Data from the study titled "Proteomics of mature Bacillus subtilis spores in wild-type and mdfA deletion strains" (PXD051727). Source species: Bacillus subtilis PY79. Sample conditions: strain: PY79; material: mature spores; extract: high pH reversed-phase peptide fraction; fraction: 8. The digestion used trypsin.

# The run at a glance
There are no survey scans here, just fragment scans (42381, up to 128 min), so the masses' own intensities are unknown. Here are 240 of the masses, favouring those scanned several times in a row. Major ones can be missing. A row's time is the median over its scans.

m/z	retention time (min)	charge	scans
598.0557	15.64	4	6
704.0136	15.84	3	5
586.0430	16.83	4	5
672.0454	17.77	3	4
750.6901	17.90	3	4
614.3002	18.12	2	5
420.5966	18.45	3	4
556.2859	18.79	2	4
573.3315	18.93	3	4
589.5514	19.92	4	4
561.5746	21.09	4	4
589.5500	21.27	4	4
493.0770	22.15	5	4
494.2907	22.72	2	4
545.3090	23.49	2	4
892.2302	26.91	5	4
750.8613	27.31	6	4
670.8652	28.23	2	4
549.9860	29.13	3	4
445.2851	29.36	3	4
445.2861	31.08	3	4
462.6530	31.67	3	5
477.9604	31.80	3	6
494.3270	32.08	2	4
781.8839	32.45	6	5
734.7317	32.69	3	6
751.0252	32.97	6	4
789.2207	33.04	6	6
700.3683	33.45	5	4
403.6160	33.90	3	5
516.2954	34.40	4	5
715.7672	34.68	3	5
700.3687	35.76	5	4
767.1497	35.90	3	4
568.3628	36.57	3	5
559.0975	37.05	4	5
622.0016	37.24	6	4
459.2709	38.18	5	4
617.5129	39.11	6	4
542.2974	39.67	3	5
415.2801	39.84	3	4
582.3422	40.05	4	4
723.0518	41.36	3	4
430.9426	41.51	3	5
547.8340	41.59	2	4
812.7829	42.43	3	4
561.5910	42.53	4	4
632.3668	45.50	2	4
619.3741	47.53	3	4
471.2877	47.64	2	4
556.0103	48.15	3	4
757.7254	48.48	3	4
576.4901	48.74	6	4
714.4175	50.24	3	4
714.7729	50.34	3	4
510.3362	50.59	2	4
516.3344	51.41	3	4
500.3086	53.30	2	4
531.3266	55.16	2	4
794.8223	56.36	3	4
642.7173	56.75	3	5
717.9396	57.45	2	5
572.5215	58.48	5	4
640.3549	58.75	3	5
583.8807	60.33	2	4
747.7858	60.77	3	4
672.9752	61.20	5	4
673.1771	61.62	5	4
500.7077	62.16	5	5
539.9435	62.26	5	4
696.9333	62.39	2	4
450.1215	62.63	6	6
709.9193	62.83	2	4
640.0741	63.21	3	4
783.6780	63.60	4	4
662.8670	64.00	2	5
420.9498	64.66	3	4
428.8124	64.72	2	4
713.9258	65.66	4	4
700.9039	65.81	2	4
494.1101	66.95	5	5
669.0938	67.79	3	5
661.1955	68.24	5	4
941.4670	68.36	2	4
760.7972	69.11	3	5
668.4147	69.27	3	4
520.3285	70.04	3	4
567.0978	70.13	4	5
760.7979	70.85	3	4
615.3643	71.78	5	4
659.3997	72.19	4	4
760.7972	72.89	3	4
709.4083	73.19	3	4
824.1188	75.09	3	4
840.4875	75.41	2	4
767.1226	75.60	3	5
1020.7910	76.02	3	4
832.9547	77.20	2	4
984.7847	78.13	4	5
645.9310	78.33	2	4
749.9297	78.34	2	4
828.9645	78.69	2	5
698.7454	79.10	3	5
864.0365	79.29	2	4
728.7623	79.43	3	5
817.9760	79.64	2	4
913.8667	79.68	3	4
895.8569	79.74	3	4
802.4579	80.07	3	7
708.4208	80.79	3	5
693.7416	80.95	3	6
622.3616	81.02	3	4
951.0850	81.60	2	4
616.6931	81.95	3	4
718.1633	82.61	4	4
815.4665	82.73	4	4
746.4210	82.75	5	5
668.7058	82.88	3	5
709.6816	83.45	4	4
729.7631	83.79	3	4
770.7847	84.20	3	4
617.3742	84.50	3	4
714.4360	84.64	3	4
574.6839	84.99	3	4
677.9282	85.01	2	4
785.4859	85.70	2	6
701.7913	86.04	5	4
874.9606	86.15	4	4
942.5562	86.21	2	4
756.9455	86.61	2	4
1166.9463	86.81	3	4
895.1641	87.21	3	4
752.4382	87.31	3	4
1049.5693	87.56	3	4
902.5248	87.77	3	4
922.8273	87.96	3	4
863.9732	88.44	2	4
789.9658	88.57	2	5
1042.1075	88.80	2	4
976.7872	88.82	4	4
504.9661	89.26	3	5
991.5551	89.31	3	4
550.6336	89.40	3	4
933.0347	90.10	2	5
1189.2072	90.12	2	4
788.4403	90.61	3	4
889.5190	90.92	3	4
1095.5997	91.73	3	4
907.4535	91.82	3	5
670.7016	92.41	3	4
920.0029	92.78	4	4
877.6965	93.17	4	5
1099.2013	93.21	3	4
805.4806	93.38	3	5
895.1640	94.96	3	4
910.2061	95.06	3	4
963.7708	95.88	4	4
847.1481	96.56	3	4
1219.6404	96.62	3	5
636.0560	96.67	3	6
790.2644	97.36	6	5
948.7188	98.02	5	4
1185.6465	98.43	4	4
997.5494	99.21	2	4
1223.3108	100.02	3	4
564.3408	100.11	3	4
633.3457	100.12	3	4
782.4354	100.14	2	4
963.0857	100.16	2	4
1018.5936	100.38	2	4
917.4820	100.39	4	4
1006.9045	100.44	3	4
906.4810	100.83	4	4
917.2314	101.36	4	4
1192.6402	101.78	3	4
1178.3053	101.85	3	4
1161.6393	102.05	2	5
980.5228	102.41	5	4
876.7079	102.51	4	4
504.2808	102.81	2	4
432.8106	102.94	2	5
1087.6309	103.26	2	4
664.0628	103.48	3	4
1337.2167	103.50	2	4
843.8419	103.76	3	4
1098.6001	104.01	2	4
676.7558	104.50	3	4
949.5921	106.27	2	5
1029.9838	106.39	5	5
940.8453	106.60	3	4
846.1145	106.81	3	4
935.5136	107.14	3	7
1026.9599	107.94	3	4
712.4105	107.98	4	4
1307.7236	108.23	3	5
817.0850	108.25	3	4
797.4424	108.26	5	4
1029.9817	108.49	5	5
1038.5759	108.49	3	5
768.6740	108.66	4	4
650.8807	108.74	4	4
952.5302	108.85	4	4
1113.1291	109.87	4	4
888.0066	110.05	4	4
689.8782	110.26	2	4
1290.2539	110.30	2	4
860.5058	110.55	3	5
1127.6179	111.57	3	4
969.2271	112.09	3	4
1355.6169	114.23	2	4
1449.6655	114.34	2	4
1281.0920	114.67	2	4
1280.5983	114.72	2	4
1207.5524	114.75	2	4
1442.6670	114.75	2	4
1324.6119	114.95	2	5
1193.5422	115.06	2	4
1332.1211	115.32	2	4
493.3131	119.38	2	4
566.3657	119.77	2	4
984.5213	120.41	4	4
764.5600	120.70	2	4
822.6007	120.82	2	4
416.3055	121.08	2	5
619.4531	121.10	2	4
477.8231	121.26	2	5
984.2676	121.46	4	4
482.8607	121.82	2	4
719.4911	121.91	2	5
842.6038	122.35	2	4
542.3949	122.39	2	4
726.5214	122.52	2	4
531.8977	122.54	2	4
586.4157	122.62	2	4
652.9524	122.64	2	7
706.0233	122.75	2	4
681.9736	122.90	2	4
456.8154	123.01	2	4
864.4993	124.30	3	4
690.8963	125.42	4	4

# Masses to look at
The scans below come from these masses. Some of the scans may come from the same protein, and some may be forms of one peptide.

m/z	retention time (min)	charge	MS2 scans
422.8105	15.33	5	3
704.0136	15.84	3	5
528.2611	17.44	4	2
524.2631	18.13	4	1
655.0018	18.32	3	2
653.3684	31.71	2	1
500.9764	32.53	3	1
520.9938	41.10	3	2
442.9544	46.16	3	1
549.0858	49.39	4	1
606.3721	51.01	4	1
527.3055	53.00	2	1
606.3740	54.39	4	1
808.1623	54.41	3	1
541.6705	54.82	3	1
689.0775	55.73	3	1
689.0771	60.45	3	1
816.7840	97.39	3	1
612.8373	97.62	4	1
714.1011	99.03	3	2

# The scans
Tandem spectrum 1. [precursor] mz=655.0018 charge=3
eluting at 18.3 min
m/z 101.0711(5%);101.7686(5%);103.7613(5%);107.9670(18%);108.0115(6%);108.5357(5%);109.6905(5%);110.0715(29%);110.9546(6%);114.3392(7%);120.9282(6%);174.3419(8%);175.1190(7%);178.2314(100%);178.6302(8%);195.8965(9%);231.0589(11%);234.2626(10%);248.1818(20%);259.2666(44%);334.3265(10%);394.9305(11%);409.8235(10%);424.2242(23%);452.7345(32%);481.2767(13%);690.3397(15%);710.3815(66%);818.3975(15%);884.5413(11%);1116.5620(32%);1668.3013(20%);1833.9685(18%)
Fragment annotation: 175.1190 is y1+; 690.3397 is y5+; 818.3975 is y6+; 1116.5620 is y9+; 481.2767 is b2+; 710.3815 is b4+; 424.2242 is b5++; 452.7345 is b6++; 101.0711 is imm(Q); 110.0715 is imm(H)
Interpretation: [TMT6plex]-HNTQHGLQQLNQC[Carbamidomethyl]R
How sure: very high
Not ruled out: none
Protein: Uncharacterized protein YxeD (yxeD, P54943)

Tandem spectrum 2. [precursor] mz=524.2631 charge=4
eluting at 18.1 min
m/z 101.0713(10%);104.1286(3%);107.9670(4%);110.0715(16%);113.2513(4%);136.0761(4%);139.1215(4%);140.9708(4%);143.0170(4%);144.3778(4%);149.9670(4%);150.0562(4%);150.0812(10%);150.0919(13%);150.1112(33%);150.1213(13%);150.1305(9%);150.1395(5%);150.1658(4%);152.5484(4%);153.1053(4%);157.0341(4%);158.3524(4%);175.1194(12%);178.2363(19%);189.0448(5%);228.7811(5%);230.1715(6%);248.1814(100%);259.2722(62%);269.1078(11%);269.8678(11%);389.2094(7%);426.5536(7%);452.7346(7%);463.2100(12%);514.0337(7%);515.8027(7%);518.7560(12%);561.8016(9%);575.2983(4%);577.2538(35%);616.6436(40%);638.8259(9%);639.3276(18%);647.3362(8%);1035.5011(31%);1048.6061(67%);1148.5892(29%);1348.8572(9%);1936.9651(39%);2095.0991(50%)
Fragment annotation: 175.1194 is y1+; 463.2100 is y3+; 577.2538 is y4+; 1035.5011 is b7+; 1148.5892 is b8+; 638.8259 is b9++; 101.0713 is imm(Q); 110.0715 is imm(H); 230.1715 is whole tag
Interpretation: [TMT6plex]-MHNTQHGLQQLNQC[Carbamidomethyl]R
How sure: high
Not ruled out: none
Protein: Uncharacterized protein YxeD (yxeD, P54943)

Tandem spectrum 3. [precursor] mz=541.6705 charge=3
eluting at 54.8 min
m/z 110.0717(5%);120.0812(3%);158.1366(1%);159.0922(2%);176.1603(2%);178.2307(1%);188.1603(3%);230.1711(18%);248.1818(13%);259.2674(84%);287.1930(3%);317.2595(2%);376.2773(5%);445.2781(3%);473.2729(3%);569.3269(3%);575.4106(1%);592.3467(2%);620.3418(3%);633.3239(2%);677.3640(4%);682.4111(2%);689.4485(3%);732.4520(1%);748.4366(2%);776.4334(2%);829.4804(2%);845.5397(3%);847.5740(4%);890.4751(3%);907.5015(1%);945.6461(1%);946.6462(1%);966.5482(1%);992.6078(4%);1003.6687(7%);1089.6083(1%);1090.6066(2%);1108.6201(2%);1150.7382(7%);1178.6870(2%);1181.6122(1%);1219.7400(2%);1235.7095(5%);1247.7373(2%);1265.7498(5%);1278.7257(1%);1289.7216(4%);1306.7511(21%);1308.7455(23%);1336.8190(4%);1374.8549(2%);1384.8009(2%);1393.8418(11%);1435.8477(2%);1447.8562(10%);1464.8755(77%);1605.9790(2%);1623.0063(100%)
Fragment annotation: 376.2773 is y1+; 847.5740 is y3+; 946.6462 is y4+; 1003.6687 is y5+; 1150.7382 is y6+; 1336.8190 is y7+; 287.1930 is b1+; 473.2729 is b2+; 620.3418 is b3+; 677.3640 is b4+; 776.4334 is b5+; 890.4751 is b6+; 1247.7373 is b7+; 445.2781 is a2+; 592.3467 is a3+; 748.4366 is a5+; 1219.7400 is a7+; 1623.0063 is precursor+; 120.0812 is imm(F); 159.0922 is imm(W); 230.1711 is whole tag
Interpretation: [TMT6plex]-GWFGVNK[TMT6plex]K[TMT6plex]
How sure: high
Not ruled out: none
Protein: Protein translocase subunit SecDF (secDF, O32047)

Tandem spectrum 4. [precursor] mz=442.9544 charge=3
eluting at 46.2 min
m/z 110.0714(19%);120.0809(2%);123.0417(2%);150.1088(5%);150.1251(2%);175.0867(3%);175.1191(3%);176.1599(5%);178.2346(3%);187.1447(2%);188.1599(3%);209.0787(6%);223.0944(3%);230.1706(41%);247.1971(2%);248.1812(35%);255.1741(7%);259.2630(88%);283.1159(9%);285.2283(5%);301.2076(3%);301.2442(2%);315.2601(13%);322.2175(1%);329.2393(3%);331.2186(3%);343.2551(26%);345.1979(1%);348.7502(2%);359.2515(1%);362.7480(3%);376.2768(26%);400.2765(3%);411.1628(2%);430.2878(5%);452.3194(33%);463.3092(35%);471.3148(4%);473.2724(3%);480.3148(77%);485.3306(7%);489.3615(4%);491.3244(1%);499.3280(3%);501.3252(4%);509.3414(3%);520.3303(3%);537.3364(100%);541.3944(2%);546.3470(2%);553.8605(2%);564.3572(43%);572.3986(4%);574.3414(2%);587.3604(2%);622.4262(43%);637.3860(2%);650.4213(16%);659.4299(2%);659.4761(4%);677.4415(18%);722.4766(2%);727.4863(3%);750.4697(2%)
Fragment annotation: 376.2768 is y1+; 463.3092 is y2+; 564.3572 is y3+; 677.4415 is y4+; 343.2551 is b1+; 480.3148 is b2+; 537.3364 is b3+; 650.4213 is b4+; 359.2515 is y1-NH3+; 546.3470 is y3-H2O+; 659.4299 is y4-H2O+; 315.2601 is a1+; 452.3194 is a2+; 509.3414 is a3+; 622.4262 is a4+; 110.0714 is imm(H); 230.1706 is whole tag
Interpretation: [TMT6plex]-IHGILTSK[TMT6plex]
How sure: very high
Not ruled out: none
Protein: Uncharacterized protein YtoI (ytoI, O34921)

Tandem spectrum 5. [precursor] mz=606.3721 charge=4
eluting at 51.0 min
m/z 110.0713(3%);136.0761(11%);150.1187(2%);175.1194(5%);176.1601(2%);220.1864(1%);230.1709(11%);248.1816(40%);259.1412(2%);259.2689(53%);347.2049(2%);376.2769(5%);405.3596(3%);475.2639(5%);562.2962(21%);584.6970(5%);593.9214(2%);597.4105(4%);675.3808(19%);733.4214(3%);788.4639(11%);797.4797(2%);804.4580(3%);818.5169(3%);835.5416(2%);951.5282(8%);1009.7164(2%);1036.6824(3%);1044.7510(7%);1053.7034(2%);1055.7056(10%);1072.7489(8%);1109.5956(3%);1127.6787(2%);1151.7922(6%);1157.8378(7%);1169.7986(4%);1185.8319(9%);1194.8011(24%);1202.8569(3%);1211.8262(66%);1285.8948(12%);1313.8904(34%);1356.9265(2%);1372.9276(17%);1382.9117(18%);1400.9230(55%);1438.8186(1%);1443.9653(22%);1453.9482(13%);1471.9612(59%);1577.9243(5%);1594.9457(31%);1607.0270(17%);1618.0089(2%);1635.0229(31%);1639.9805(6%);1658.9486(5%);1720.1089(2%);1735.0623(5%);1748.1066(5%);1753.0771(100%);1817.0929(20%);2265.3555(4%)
Fragment annotation: 175.1194 is y1+; 347.2049 is y3+; 475.2639 is y4+; 562.2962 is y5+; 675.3808 is y6+; 788.4639 is y7+; 951.5282 is y8+; 1109.5956 is y10+; 1072.7489 is b4+; 1185.8319 is b5+; 1313.8904 is b6+; 1400.9230 is b7+; 1471.9612 is b8+; 1635.0229 is b9+; 1748.1066 is b10+; 259.1412 is y2-NH3+; 1382.9117 is b7-H2O+; 1453.9482 is b8-H2O+; 1618.0089 is b9-NH3+; 1044.7510 is a4+; 1157.8378 is a5+; 1285.8948 is a6+; 1372.9276 is a7+; 1443.9653 is a8+; 1607.0270 is a9+; 1720.1089 is a10+; 136.0761 is imm(Y); 230.1709 is whole tag
Interpretation: [TMT6plex]-K[TMT6plex]K[TMT6plex]GALQSAYLLSQATR
How sure: very high
Not ruled out: none
Protein: Protein-glutamine gamma-glutamyltransferase (tgl, P40746)

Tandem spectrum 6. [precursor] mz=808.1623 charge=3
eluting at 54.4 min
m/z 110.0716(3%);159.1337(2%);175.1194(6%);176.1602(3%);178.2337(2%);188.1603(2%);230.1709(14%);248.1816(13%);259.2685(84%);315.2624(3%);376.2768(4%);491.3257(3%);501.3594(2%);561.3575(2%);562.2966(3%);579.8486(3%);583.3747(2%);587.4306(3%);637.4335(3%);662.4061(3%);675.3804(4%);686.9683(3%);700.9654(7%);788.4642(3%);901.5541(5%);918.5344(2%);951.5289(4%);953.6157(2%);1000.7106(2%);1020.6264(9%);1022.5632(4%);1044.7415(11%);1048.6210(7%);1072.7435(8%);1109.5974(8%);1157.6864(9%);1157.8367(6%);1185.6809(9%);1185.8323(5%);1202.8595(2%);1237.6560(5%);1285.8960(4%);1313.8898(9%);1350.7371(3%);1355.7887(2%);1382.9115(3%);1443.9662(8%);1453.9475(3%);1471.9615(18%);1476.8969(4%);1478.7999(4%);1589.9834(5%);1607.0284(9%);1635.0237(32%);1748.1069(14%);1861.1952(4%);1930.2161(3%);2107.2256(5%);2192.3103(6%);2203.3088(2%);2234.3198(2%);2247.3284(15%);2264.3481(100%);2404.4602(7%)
The same neutral mass as scan 5, at another charge, but 3 min later. Recurring here: that scan's b9+, b10+, y1+, y5+, y6+, y7+, y8+ and y10+.
Fragment annotation: 175.1194 is y1+; 562.2966 is y5+; 675.3804 is y6+; 788.4642 is y7+; 951.5289 is y8+; 1022.5632 is y9+; 1109.5974 is y10+; 1237.6560 is y11+; 1350.7371 is y12+; 1478.7999 is y14+; 918.5344 is y15++; 587.4306 is b1+; 501.3594 is b3++; 1072.7435 is b4+; 1185.8323 is b5+; 1313.8898 is b6+; 700.9654 is b7++; 1471.9615 is b8+; 1635.0237 is b9+; 1748.1069 is b10+; 1861.1952 is b11+; 1382.9115 is b7-H2O+; 1453.9475 is b8-H2O+; 1930.2161 is b12-H2O+; 1157.8367 is a5+; 1285.8960 is a6+; 1443.9662 is a8+; 1607.0284 is a9+; 230.1709 is whole tag
Interpretation: [TMT6plex]-K[TMT6plex]K[TMT6plex]GALQSAYLLSQATR
How sure: very high
Not ruled out: none
Protein: Protein-glutamine gamma-glutamyltransferase (tgl, P40746)

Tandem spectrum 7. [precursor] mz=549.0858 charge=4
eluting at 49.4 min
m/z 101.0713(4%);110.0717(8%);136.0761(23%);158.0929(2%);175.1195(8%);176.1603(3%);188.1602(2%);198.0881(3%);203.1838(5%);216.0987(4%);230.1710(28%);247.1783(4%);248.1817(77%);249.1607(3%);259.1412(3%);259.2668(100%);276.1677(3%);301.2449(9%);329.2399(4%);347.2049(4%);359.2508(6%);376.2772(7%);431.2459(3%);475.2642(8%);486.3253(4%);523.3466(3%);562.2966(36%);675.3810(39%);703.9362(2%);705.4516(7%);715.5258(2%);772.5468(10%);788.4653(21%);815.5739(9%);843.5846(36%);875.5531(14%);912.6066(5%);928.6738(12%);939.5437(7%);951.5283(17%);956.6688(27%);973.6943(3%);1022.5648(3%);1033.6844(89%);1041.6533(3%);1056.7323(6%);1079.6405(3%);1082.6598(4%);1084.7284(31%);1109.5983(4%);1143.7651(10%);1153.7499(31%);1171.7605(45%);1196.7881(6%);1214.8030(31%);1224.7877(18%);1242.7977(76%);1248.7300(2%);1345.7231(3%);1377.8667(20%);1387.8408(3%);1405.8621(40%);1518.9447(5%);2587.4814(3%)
Against scan 5, this peptide measures about 229.15 Da lighter. The peaks in common include that scan's y1+, y3+, y4+, y5+, y6+, y7+, y8+ and y10+. Moved by the same mass: that scan's b4+ to 843.5846, b5+ to 956.6688, b6+ to 1084.7284, b7+ to 1171.7605, b8+ to 1242.7977.
Fragment annotation: 175.1195 is y1+; 276.1677 is y2+; 347.2049 is y3+; 475.2642 is y4+; 562.2966 is y5+; 675.3810 is y6+; 788.4653 is y7+; 951.5283 is y8+; 1022.5648 is y9+; 1109.5983 is y10+; 715.5258 is b2+; 772.5468 is b3+; 843.5846 is b4+; 956.6688 is b5+; 1084.7284 is b6+; 1171.7605 is b7+; 1242.7977 is b8+; 1405.8621 is b9+; 1518.9447 is b10+; 158.0929 is y1-NH3+; 259.1412 is y2-NH3+; 1153.7499 is b7-H2O+; 1224.7877 is b8-H2O+; 1387.8408 is b9-H2O+; 928.6738 is a5+; 1056.7323 is a6+; 1143.7651 is a7+; 1214.8030 is a8+; 1377.8667 is a9+; 198.0881 is internal-QS-H2O; 216.0987 is internal-QS; 486.3253 is internal-K[TMT6plex]GA; 101.0713 is imm(Q); 136.0761 is imm(Y); 230.1710 is whole tag
Interpretation: K[TMT6plex]K[TMT6plex]GALQSAYLLSQATR
How sure: very high
Not ruled out: none
Protein: Protein-glutamine gamma-glutamyltransferase (tgl, P40746)

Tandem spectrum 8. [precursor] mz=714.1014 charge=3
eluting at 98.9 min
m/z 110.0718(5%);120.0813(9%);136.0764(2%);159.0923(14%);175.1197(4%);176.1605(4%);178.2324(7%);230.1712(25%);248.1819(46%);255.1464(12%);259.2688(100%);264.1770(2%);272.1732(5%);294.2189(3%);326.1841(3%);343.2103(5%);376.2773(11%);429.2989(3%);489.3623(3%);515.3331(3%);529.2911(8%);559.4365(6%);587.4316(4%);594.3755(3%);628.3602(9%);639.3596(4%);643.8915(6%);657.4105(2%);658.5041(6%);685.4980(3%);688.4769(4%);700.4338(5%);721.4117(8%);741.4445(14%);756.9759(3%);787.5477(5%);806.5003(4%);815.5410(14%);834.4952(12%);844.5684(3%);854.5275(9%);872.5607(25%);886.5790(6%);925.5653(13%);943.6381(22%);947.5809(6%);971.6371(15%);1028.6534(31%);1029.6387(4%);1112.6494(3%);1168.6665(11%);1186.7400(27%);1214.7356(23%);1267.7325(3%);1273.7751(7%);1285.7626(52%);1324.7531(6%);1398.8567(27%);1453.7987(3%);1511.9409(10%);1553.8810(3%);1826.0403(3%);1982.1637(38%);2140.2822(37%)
Fragment annotation: nothing assigned
Interpretation: not identified
A peptide near this m/z would explain some peaks: [TMT6plex]-K[TMT6plex]VEGVGWAILVWAPR (3+, m/z 713.77): 175.1197 is y1+; 272.1732 is y2+; 343.2103 is y3+; 529.2911 is y4+; 628.3602 is y5+; 741.4445 is y6+; 815.5410 is b3+; 854.5275 is y7+; 872.5607 is b4+; 925.5653 is y8+; 1028.6534 is b6+; 1168.6665 is y10+; 1214.7356 is b7+; 1267.7325 is y11+; 1285.7626 is b8+; 1324.7531 is y12+; 1398.8567 is b9+; 1453.7987 is y13+; 1511.9409 is b10+

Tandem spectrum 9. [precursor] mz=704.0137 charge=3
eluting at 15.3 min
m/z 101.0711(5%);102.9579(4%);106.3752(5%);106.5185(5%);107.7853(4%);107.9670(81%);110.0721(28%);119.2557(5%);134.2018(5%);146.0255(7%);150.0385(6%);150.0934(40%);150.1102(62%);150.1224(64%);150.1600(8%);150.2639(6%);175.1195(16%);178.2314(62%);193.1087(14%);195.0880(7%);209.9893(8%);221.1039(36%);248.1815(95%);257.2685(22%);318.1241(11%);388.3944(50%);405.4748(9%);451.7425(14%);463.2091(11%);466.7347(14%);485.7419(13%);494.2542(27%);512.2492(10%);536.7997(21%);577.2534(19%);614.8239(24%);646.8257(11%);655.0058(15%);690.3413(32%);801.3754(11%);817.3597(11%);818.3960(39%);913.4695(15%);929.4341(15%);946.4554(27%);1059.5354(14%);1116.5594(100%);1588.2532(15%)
Against scan 2, the neutral mass is about 16.00 Da heavier. Recurring here: scan 2's y1+, y3+ and y4+. Shifted by that mass, divided by the ion's charge: that scan's b9++ to 646.8257.
Fragment annotation: 175.1195 is y1+; 463.2091 is y3+; 577.2534 is y4+; 690.3413 is y5+; 818.3960 is y6+; 946.4554 is y7+; 1059.5354 is y8+; 1116.5594 is y9+; 646.8257 is b9++; 318.1241 is y2-NH3+; 801.3754 is y6-NH3+; 929.4341 is y7-NH3+; 101.0711 is imm(Q); 110.0721 is imm(H)
Interpretation: [TMT6plex]-M[Oxidation]HNTQHGLQQLNQC[Carbamidomethyl]R
How sure: very high
Not ruled out: none
Protein: Uncharacterized protein YxeD (yxeD, P54943)

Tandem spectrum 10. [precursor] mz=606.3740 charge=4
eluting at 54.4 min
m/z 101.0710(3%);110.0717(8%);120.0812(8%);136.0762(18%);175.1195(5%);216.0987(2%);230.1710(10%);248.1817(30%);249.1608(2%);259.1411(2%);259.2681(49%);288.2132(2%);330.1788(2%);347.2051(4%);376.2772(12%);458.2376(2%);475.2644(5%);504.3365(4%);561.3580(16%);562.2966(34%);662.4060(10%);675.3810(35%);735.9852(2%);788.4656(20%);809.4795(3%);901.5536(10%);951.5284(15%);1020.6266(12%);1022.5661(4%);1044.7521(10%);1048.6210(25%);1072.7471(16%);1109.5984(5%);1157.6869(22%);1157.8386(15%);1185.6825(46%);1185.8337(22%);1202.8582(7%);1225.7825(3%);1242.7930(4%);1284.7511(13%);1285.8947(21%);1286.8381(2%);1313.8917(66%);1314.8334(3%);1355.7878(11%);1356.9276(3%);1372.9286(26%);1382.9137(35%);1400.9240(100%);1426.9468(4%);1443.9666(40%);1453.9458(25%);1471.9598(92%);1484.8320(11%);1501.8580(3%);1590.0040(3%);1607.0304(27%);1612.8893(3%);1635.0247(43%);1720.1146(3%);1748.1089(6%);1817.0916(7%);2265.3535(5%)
The same neutral mass as scan 6, at another charge and at about the same time. Recurring here: that scan's b10+, y1+, y5+, y6+, y7+, y8+, y9+ and y10+.
Fragment annotation: 175.1195 is y1+; 347.2051 is y3+; 475.2644 is y4+; 562.2966 is y5+; 675.3810 is y6+; 788.4656 is y7+; 951.5284 is y8+; 1022.5661 is y9+; 1109.5984 is y10+; 1072.7471 is b4+; 1185.8337 is b5+; 1313.8917 is b6+; 1400.9240 is b7+; 1471.9598 is b8+; 1635.0247 is b9+; 1748.1089 is b10+; 259.1411 is y2-NH3+; 330.1788 is y3-NH3+; 458.2376 is y4-NH3+; 1382.9137 is b7-H2O+; 1453.9458 is b8-H2O+; 1044.7521 is a4+; 1157.8386 is a5+; 1285.8947 is a6+; 1372.9286 is a7+; 1443.9666 is a8+; 1607.0304 is a9+; 1720.1146 is a10+; 216.0987 is internal-QS; 101.0710 is imm(Q); 136.0762 is imm(Y); 230.1710 is whole tag
Interpretation: [TMT6plex]-K[TMT6plex]K[TMT6plex]GALQSAYLLSQATR
How sure: very high
Not ruled out: none
Protein: Protein-glutamine gamma-glutamyltransferase (tgl, P40746)

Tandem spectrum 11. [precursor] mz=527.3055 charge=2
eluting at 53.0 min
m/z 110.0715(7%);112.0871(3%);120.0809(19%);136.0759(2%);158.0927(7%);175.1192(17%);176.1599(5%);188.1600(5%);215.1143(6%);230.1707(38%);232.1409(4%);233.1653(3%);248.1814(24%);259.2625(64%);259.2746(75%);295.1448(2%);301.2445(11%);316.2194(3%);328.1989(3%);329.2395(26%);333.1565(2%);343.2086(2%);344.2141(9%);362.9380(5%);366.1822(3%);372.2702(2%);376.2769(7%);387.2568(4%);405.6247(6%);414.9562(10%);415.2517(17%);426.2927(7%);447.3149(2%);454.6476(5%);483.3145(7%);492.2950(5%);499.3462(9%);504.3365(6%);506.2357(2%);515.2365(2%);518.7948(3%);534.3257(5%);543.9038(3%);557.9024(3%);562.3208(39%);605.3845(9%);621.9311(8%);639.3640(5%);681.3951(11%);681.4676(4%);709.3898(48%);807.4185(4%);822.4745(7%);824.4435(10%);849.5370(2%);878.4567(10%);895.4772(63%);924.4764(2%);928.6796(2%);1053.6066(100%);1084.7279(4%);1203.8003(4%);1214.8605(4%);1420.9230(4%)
Fragment annotation: 175.1192 is y1+; 232.1409 is y2+; 492.2950 is y4+; 639.3640 is y5+; 344.2141 is b1+; 415.2517 is b2+; 562.3208 is b3+; 709.3898 is b4+; 822.4745 is b5+; 158.0927 is y1-NH3+; 215.1143 is y2-NH3+; 328.1989 is y3-NH3+; 316.2194 is a1+; 387.2568 is a2+; 534.3257 is a3+; 681.3951 is a4+; 518.7948 is precursor-NH3++; 1053.6066 is precursor+; 366.1822 is internal-AFF; 112.0871 is imm(R-NH3); 120.0809 is imm(F); 230.1707 is whole tag
Interpretation: [TMT6plex]-NAFFIGR
How sure: very high
Not ruled out: none
Protein: Glutamine--fructose-6-phosphate aminotransferase [isomerizing] (glmS, P0CI73)

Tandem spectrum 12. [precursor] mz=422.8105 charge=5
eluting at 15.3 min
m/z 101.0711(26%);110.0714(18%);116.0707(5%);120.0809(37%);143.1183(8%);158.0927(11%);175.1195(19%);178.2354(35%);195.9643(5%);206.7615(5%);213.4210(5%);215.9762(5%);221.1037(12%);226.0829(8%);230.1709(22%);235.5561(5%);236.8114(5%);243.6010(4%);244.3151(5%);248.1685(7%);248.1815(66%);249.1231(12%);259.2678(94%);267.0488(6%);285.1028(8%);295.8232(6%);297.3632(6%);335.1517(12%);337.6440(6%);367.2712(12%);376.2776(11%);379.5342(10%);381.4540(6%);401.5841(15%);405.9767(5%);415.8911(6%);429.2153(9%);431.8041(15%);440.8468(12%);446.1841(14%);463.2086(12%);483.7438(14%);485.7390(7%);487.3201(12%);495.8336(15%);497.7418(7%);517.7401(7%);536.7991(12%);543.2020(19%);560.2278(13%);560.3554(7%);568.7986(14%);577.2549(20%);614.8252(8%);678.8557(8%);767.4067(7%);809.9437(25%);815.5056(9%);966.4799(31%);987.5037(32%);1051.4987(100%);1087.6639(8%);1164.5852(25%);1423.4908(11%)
Same neutral mass as scan 9, at another charge and at about the same time. Shared peaks include that scan's y1+, y3+ and y4+.
Fragment annotation: 175.1195 is y1+; 335.1517 is y2+; 463.2086 is y3+; 577.2549 is y4+; 429.2153 is b5++; 497.7418 is b6++; 1051.4987 is b7+; 1164.5852 is b8+; 767.4067 is b11++; 158.0927 is y1-NH3+; 446.1841 is y3-NH3+; 560.2278 is y4-NH3+; 987.5037 is b7-CH4SO+; 517.7401 is b7-NH3++; 101.0711 is imm(Q); 110.0714 is imm(H); 230.1709 is whole tag
Interpretation: [TMT6plex]-M[Oxidation]HNTQHGLQQLNQC[Carbamidomethyl]R
How sure: very high
Not ruled out: none
Protein: Uncharacterized protein YxeD (yxeD, P54943)

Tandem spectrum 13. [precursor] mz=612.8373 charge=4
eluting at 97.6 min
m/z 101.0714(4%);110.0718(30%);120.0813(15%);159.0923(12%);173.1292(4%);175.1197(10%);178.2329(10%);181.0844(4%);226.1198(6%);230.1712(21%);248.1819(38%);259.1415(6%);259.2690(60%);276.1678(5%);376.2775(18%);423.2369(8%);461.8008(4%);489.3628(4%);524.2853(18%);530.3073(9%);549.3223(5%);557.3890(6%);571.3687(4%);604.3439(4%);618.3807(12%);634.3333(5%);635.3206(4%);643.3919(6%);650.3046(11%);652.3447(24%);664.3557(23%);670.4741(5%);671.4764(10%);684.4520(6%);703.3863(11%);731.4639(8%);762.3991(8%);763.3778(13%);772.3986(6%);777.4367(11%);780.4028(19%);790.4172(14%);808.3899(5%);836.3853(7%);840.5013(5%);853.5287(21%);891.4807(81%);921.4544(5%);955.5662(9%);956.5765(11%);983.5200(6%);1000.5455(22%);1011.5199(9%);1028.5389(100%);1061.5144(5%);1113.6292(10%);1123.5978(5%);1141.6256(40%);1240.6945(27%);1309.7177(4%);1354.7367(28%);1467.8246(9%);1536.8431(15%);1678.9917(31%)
Fragment annotation: 175.1197 is y1+; 276.1678 is y2+; 423.2369 is y3+; 524.2853 is y4+; 652.3447 is y5+; 780.4028 is y6+; 549.3223 is b3+; 664.3557 is b4+; 777.4367 is b5+; 891.4807 is b6+; 1028.5389 is b7+; 1141.6256 is b8+; 1240.6945 is b9+; 1354.7367 is b10+; 1467.8246 is b11+; 259.1415 is y2-NH3+; 634.3333 is y5-H2O+; 635.3206 is y5-NH3+; 762.3991 is y6-H2O+; 763.3778 is y6-NH3+; 1011.5199 is b7-NH3+; 1536.8431 is b12-H2O+; 1000.5455 is a7+; 1113.6292 is a8+; 101.0714 is imm(Q); 110.0718 is imm(H); 120.0813 is imm(F); 230.1712 is whole tag
Interpretation: [TMT6plex]-TFADLNHIVNLSLQQTFTR at M+1
How sure: very high
Not ruled out: none
Protein: Protein translocase subunit SecDF (secDF, O32047)

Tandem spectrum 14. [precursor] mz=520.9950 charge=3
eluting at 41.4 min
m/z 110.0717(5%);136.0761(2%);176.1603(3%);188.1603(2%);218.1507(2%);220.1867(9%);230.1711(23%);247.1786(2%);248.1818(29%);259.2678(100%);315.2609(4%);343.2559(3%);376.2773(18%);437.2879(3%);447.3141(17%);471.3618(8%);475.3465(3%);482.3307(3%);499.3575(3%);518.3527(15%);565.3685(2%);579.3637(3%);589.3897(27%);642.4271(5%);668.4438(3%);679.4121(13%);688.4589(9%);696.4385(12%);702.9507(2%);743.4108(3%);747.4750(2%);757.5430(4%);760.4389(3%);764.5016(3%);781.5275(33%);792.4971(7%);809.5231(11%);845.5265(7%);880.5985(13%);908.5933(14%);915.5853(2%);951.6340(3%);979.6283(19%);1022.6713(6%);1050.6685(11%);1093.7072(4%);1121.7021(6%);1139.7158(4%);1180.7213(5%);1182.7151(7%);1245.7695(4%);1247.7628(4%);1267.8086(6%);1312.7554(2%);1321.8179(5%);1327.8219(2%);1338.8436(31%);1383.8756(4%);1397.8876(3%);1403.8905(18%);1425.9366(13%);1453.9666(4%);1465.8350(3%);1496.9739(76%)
Fragment annotation: 376.2773 is y1+; 447.3141 is y2+; 518.3527 is y3+; 589.3897 is y4+; 688.4589 is y5+; 915.5853 is y7+; 343.2559 is b1+; 499.3575 is b2+; 760.4389 is b4+; 482.3307 is b2-NH3+; 696.4385 is b4-CH4SO+; 743.4108 is b4-NH3+; 809.5231 is b5-CH4SO+; 908.5933 is b6-CH4SO+; 979.6283 is b7-CH4SO+; 1050.6685 is b8-CH4SO+; 1121.7021 is b9-CH4SO+; 315.2609 is a1+; 471.3618 is a2+; 230.1711 is whole tag
Interpretation: [TMT6plex]-LRM[Oxidation]NIVAAAK[TMT6plex]
How sure: very high
Not ruled out: none
Protein: Protein-glutamine gamma-glutamyltransferase (tgl, P40746)

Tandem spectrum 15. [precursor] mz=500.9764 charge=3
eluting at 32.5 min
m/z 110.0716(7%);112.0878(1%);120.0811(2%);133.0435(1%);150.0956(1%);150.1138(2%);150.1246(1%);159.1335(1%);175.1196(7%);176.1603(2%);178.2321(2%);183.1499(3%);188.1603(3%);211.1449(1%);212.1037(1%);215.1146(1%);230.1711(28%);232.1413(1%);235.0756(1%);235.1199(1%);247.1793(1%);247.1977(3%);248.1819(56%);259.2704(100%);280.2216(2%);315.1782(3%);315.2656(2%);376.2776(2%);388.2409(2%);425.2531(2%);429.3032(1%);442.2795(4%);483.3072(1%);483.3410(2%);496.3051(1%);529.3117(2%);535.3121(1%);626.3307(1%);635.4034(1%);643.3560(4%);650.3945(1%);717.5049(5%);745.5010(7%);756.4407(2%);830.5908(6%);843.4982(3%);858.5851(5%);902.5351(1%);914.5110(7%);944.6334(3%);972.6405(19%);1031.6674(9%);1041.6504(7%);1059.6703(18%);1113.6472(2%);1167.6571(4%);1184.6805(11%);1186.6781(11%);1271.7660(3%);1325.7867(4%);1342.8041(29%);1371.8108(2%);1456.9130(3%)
Fragment annotation: 175.1196 is y1+; 232.1413 is y2+; 442.2795 is y4+; 529.3117 is y5+; 643.3560 is y6+; 756.4407 is y7+; 914.5110 is y9+; 745.5010 is b3+; 858.5851 is b4+; 1059.6703 is b6+; 635.4034 is b8++; 215.1146 is y2-NH3+; 425.2531 is y4-NH3+; 626.3307 is y6-NH3+; 1041.6504 is b6-H2O+; 717.5049 is a3+; 830.5908 is a4+; 1031.6674 is a6+; 112.0878 is imm(R-NH3); 230.1711 is whole tag
Interpretation: [TMT6plex]-K[TMT6plex]GTINSPIGR
How sure: high
Not ruled out: none
Protein: Uncharacterized RNA pseudouridine synthase YhcT (yhcT, P54604)

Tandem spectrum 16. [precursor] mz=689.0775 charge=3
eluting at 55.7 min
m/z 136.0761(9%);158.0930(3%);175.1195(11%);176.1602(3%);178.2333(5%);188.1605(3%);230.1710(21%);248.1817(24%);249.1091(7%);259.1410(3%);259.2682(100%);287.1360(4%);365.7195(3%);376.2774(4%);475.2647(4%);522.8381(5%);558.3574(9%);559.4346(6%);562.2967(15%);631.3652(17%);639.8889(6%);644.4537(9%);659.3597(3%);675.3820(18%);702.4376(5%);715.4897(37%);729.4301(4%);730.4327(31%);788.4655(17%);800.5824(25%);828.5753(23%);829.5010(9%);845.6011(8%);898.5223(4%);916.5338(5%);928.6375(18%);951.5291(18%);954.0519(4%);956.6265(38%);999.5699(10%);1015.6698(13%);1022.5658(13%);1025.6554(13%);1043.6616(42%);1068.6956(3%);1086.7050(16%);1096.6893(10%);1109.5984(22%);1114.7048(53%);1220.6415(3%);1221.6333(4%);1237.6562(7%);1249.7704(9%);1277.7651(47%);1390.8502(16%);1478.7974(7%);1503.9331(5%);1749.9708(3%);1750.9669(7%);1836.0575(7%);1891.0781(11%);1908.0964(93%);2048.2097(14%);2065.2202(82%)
Compared with scan 7, this peptide measures about 128.10 Da lighter. Shared peaks include that scan's y1+, y4+, y5+, y6+, y7+, y8+, y9+ and y10+. Shifted by that mass: scan 7's b3+ to 644.4537 (b2+ here), b4+ to 715.4897 (b3+ here), b5+ to 828.5753 (b4+ here), b6+ to 956.6265 (b5+ here), b7+ to 1043.6616 (b6+ here).
Fragment annotation: 175.1195 is y1+; 475.2647 is y4+; 562.2967 is y5+; 675.3820 is y6+; 788.4655 is y7+; 951.5291 is y8+; 1022.5658 is y9+; 1109.5984 is y10+; 1237.6562 is y11+; 1478.7974 is y14+; 644.4537 is b2+; 715.4897 is b3+; 828.5753 is b4+; 956.6265 is b5+; 1043.6616 is b6+; 1114.7048 is b7+; 1277.7651 is b8+; 1390.8502 is b9+; 1503.9331 is b10+; 158.0930 is y1-NH3+; 259.1410 is y2-NH3+; 1220.6415 is y11-NH3+; 1025.6554 is b6-H2O+; 1096.6893 is b7-H2O+; 559.4346 is a1+; 800.5824 is a4+; 928.6375 is a5+; 1015.6698 is a6+; 1086.7050 is a7+; 1249.7704 is a8+; 2065.2202 is precursor+; 287.1360 is internal-QSA; 136.0761 is imm(Y); 230.1710 is whole tag
Interpretation: [TMT6plex]-K[TMT6plex]GALQSAYLLSQATR
How sure: very high
Not ruled out: none
Protein: Protein-glutamine gamma-glutamyltransferase (tgl, P40746)
Probably co-isolated: [TMT6plex]-TVGSGVVSTITE (2+, m/z 689.89): 249.1091 is y2+; 631.3652 is b5+; 730.4327 is b6+; 829.5010 is b7+; 916.5338 is b8+

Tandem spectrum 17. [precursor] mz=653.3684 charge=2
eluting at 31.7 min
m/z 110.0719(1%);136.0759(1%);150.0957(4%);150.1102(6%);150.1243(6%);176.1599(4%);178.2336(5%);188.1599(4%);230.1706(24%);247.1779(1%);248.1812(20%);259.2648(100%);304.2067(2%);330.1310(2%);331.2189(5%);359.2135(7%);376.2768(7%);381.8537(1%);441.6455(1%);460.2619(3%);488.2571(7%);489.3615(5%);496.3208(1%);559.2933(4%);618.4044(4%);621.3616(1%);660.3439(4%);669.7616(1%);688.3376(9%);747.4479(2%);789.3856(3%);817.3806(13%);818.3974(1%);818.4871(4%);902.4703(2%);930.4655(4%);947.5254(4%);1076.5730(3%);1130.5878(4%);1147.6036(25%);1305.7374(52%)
Fragment annotation: 376.2768 is y1+; 489.3615 is y2+; 618.4044 is y3+; 747.4479 is y4+; 818.4871 is y5+; 947.5254 is y6+; 359.2135 is b1+; 488.2571 is b2+; 559.2933 is b3+; 688.3376 is b4+; 817.3806 is b5+; 930.4655 is b6+; 331.2189 is a1+; 460.2619 is a2+; 660.3439 is a4+; 789.3856 is a5+; 902.4703 is a6+; 1305.7374 is precursor+; 330.1310 is internal-EAE; 230.1706 is whole tag
Interpretation: [TMT6plex]-EEAEELK[TMT6plex]
How sure: very high
Not ruled out: none
Protein: Large ribosomal subunit protein bL12 (rplL, P02394)

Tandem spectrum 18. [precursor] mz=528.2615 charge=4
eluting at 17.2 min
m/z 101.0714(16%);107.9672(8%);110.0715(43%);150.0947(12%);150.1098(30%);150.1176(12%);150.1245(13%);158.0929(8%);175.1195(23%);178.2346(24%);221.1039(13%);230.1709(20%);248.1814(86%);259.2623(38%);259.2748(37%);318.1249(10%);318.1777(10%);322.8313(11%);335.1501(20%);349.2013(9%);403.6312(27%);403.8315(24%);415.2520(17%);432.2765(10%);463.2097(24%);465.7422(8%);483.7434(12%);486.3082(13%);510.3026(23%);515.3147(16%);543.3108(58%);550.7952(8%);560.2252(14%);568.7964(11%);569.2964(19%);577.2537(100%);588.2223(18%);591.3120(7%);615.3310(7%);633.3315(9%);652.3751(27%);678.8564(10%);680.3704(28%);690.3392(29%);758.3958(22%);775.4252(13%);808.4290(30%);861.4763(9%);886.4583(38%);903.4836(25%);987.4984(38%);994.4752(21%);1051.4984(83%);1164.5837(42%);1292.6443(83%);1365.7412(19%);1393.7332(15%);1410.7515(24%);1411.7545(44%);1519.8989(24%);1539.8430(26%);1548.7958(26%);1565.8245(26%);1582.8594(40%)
The same neutral mass as scan 12, in a different charge state, but 2 min later. Shared peaks include scan 12's b7+, b8+, y1+, y2+, y3+ and y4+.
Fragment annotation: 175.1195 is y1+; 335.1501 is y2+; 463.2097 is y3+; 577.2537 is y4+; 690.3392 is y5+; 994.4752 is b6+; 1051.4984 is b7+; 1164.5837 is b8+; 1292.6443 is b9+; 158.0929 is y1-NH3+; 318.1249 is y2-NH3+; 560.2252 is y4-NH3+; 987.4984 is b7-CH4SO+; 758.3958 is b11-H2O++; 101.0714 is imm(Q); 110.0715 is imm(H); 230.1709 is whole tag
Interpretation: [TMT6plex]-M[Oxidation]HNTQHGLQQLNQC[Carbamidomethyl]R
How sure: very high
Not ruled out: none
Protein: Uncharacterized protein YxeD (yxeD, P54943)

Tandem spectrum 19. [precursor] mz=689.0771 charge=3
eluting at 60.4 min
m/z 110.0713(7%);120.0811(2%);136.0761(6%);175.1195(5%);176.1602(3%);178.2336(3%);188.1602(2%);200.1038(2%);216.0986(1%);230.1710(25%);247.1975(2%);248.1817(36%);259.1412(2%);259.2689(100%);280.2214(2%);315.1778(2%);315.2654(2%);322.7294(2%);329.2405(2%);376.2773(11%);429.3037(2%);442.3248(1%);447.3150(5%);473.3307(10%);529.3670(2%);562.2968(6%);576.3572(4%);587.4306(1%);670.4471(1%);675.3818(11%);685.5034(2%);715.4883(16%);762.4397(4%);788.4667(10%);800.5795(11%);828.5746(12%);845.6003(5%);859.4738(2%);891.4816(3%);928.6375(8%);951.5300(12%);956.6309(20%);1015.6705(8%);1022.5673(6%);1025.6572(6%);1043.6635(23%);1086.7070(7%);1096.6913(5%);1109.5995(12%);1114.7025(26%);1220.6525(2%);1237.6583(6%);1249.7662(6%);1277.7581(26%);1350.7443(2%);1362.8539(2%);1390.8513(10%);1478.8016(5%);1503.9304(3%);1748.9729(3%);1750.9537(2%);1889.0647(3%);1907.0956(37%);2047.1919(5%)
Same precursor as scan 16, but 5 min later. Shared peaks include scan 16's y5+, y6+, y7+, y8+, y9+, y10+, y11+ and y14+.
Fragment annotation: 175.1195 is y1+; 562.2968 is y5+; 675.3818 is y6+; 788.4667 is y7+; 951.5300 is y8+; 1022.5673 is y9+; 1109.5995 is y10+; 1237.6583 is y11+; 1350.7443 is y12+; 1478.8016 is y14+; 587.4306 is b1+; 322.7294 is b2++; 715.4883 is b3+; 828.5746 is b4+; 956.6309 is b5+; 1043.6635 is b6+; 1114.7025 is b7+; 1277.7581 is b8+; 1390.8513 is b9+; 1503.9304 is b10+; 259.1412 is y2-NH3+; 1025.6572 is b6-H2O+; 1096.6913 is b7-H2O+; 800.5795 is a4+; 928.6375 is a5+; 1015.6705 is a6+; 1086.7070 is a7+; 1249.7662 is a8+; 1362.8539 is a9+; 200.1038 is internal-QA; 216.0986 is internal-QS; 136.0761 is imm(Y); 230.1710 is whole tag
Interpretation: [TMT6plex]-K[TMT6plex]GALQSAYLLSQATR
How sure: very high
Not ruled out: none
Protein: Protein-glutamine gamma-glutamyltransferase (tgl, P40746)

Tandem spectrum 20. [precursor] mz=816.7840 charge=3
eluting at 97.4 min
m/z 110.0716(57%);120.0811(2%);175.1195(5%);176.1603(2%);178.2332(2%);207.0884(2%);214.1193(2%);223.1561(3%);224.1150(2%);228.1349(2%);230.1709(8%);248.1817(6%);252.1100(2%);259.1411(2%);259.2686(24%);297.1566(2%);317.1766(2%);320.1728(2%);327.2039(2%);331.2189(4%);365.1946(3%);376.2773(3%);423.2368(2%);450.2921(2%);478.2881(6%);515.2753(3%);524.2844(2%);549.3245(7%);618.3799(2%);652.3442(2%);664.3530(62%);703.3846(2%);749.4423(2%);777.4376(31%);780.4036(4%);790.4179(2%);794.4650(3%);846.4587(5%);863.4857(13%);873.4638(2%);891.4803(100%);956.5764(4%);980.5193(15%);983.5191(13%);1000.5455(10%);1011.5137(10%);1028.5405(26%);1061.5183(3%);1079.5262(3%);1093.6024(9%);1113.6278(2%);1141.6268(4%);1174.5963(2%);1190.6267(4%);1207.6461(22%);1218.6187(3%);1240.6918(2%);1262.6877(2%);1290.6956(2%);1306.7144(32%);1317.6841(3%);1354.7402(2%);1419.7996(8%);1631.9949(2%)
Fragment annotation: 175.1195 is y1+; 423.2368 is y3+; 524.2844 is y4+; 652.3442 is y5+; 780.4036 is y6+; 980.5193 is y8+; 1093.6024 is y9+; 1207.6461 is y10+; 1306.7144 is y11+; 1419.7996 is y12+; 331.2189 is b1+; 478.2881 is b2+; 549.3245 is b3+; 664.3530 is b4+; 777.4376 is b5+; 891.4803 is b6+; 1028.5405 is b7+; 1141.6268 is b8+; 1240.6918 is b9+; 1354.7402 is b10+; 259.1411 is y2-NH3+; 1190.6267 is y10-NH3+; 873.4638 is b6-H2O+; 1011.5137 is b7-NH3+; 450.2921 is a2+; 749.4423 is a5+; 863.4857 is a6+; 1000.5455 is a7+; 1113.6278 is a8+; 214.1193 is internal-VN; 224.1150 is internal-NH-CO; 228.1349 is internal-LN; 252.1100 is internal-NH; 327.2039 is internal-IVN; 365.1946 is internal-LNH; 110.0716 is imm(H); 120.0811 is imm(F); 230.1709 is whole tag
Interpretation: [TMT6plex]-TFADLNHIVNLSLQQTFTR at M+1
How sure: very high
Not ruled out: none
Protein: Protein translocase subunit SecDF (secDF, O32047)

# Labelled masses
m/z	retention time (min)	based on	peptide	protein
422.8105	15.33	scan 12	[TMT6plex]-M[Oxidation]HNTQHGLQQLNQC[Carbamidomethyl]R	yxeD
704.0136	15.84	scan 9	[TMT6plex]-M[Oxidation]HNTQHGLQQLNQC[Carbamidomethyl]R	yxeD
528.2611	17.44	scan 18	[TMT6plex]-M[Oxidation]HNTQHGLQQLNQC[Carbamidomethyl]R	yxeD
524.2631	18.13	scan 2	[TMT6plex]-MHNTQHGLQQLNQC[Carbamidomethyl]R	yxeD
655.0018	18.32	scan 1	[TMT6plex]-HNTQHGLQQLNQC[Carbamidomethyl]R	yxeD
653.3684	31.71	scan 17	[TMT6plex]-EEAEELK[TMT6plex]	rplL
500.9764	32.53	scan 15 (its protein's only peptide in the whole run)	[TMT6plex]-K[TMT6plex]GTINSPIGR	yhcT (rests on one peptide)
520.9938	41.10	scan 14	[TMT6plex]-LRM[Oxidation]NIVAAAK[TMT6plex]	tgl
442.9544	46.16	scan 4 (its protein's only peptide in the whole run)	[TMT6plex]-IHGILTSK[TMT6plex]	ytoI (rests on one peptide)
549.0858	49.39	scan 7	K[TMT6plex]K[TMT6plex]GALQSAYLLSQATR	tgl
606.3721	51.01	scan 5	[TMT6plex]-K[TMT6plex]K[TMT6plex]GALQSAYLLSQATR	tgl
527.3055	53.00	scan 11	[TMT6plex]-NAFFIGR	glmS
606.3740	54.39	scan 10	[TMT6plex]-K[TMT6plex]K[TMT6plex]GALQSAYLLSQATR	tgl
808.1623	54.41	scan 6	[TMT6plex]-K[TMT6plex]K[TMT6plex]GALQSAYLLSQATR	tgl
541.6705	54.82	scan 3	[TMT6plex]-GWFGVNK[TMT6plex]K[TMT6plex]	secDF
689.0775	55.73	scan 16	[TMT6plex]-K[TMT6plex]GALQSAYLLSQATR	tgl
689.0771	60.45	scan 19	[TMT6plex]-K[TMT6plex]GALQSAYLLSQATR	tgl
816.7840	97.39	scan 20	[TMT6plex]-TFADLNHIVNLSLQQTFTR at M+1	secDF
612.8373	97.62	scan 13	[TMT6plex]-TFADLNHIVNLSLQQTFTR at M+1	secDF
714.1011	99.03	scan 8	unlabelled	-

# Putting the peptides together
- Scans 1, 2, 9, 12 and 18: 2 peptides of Uncharacterized protein YxeD (yxeD, P54943). These scans cover residues 1-15 of its 117 residues.
- Scans 3, 13 and 20: 2 peptides of Protein translocase subunit SecDF (secDF, O32047). These scans cover residues 419-426 and 656-674 of its 737 residues.
- Scans 5, 6, 7, 10, 14, 16 and 19: 3 peptides of Protein-glutamine gamma-glutamyltransferase (tgl, P40746). These scans cover residues 51-60 and 219-234 of its 245 residues.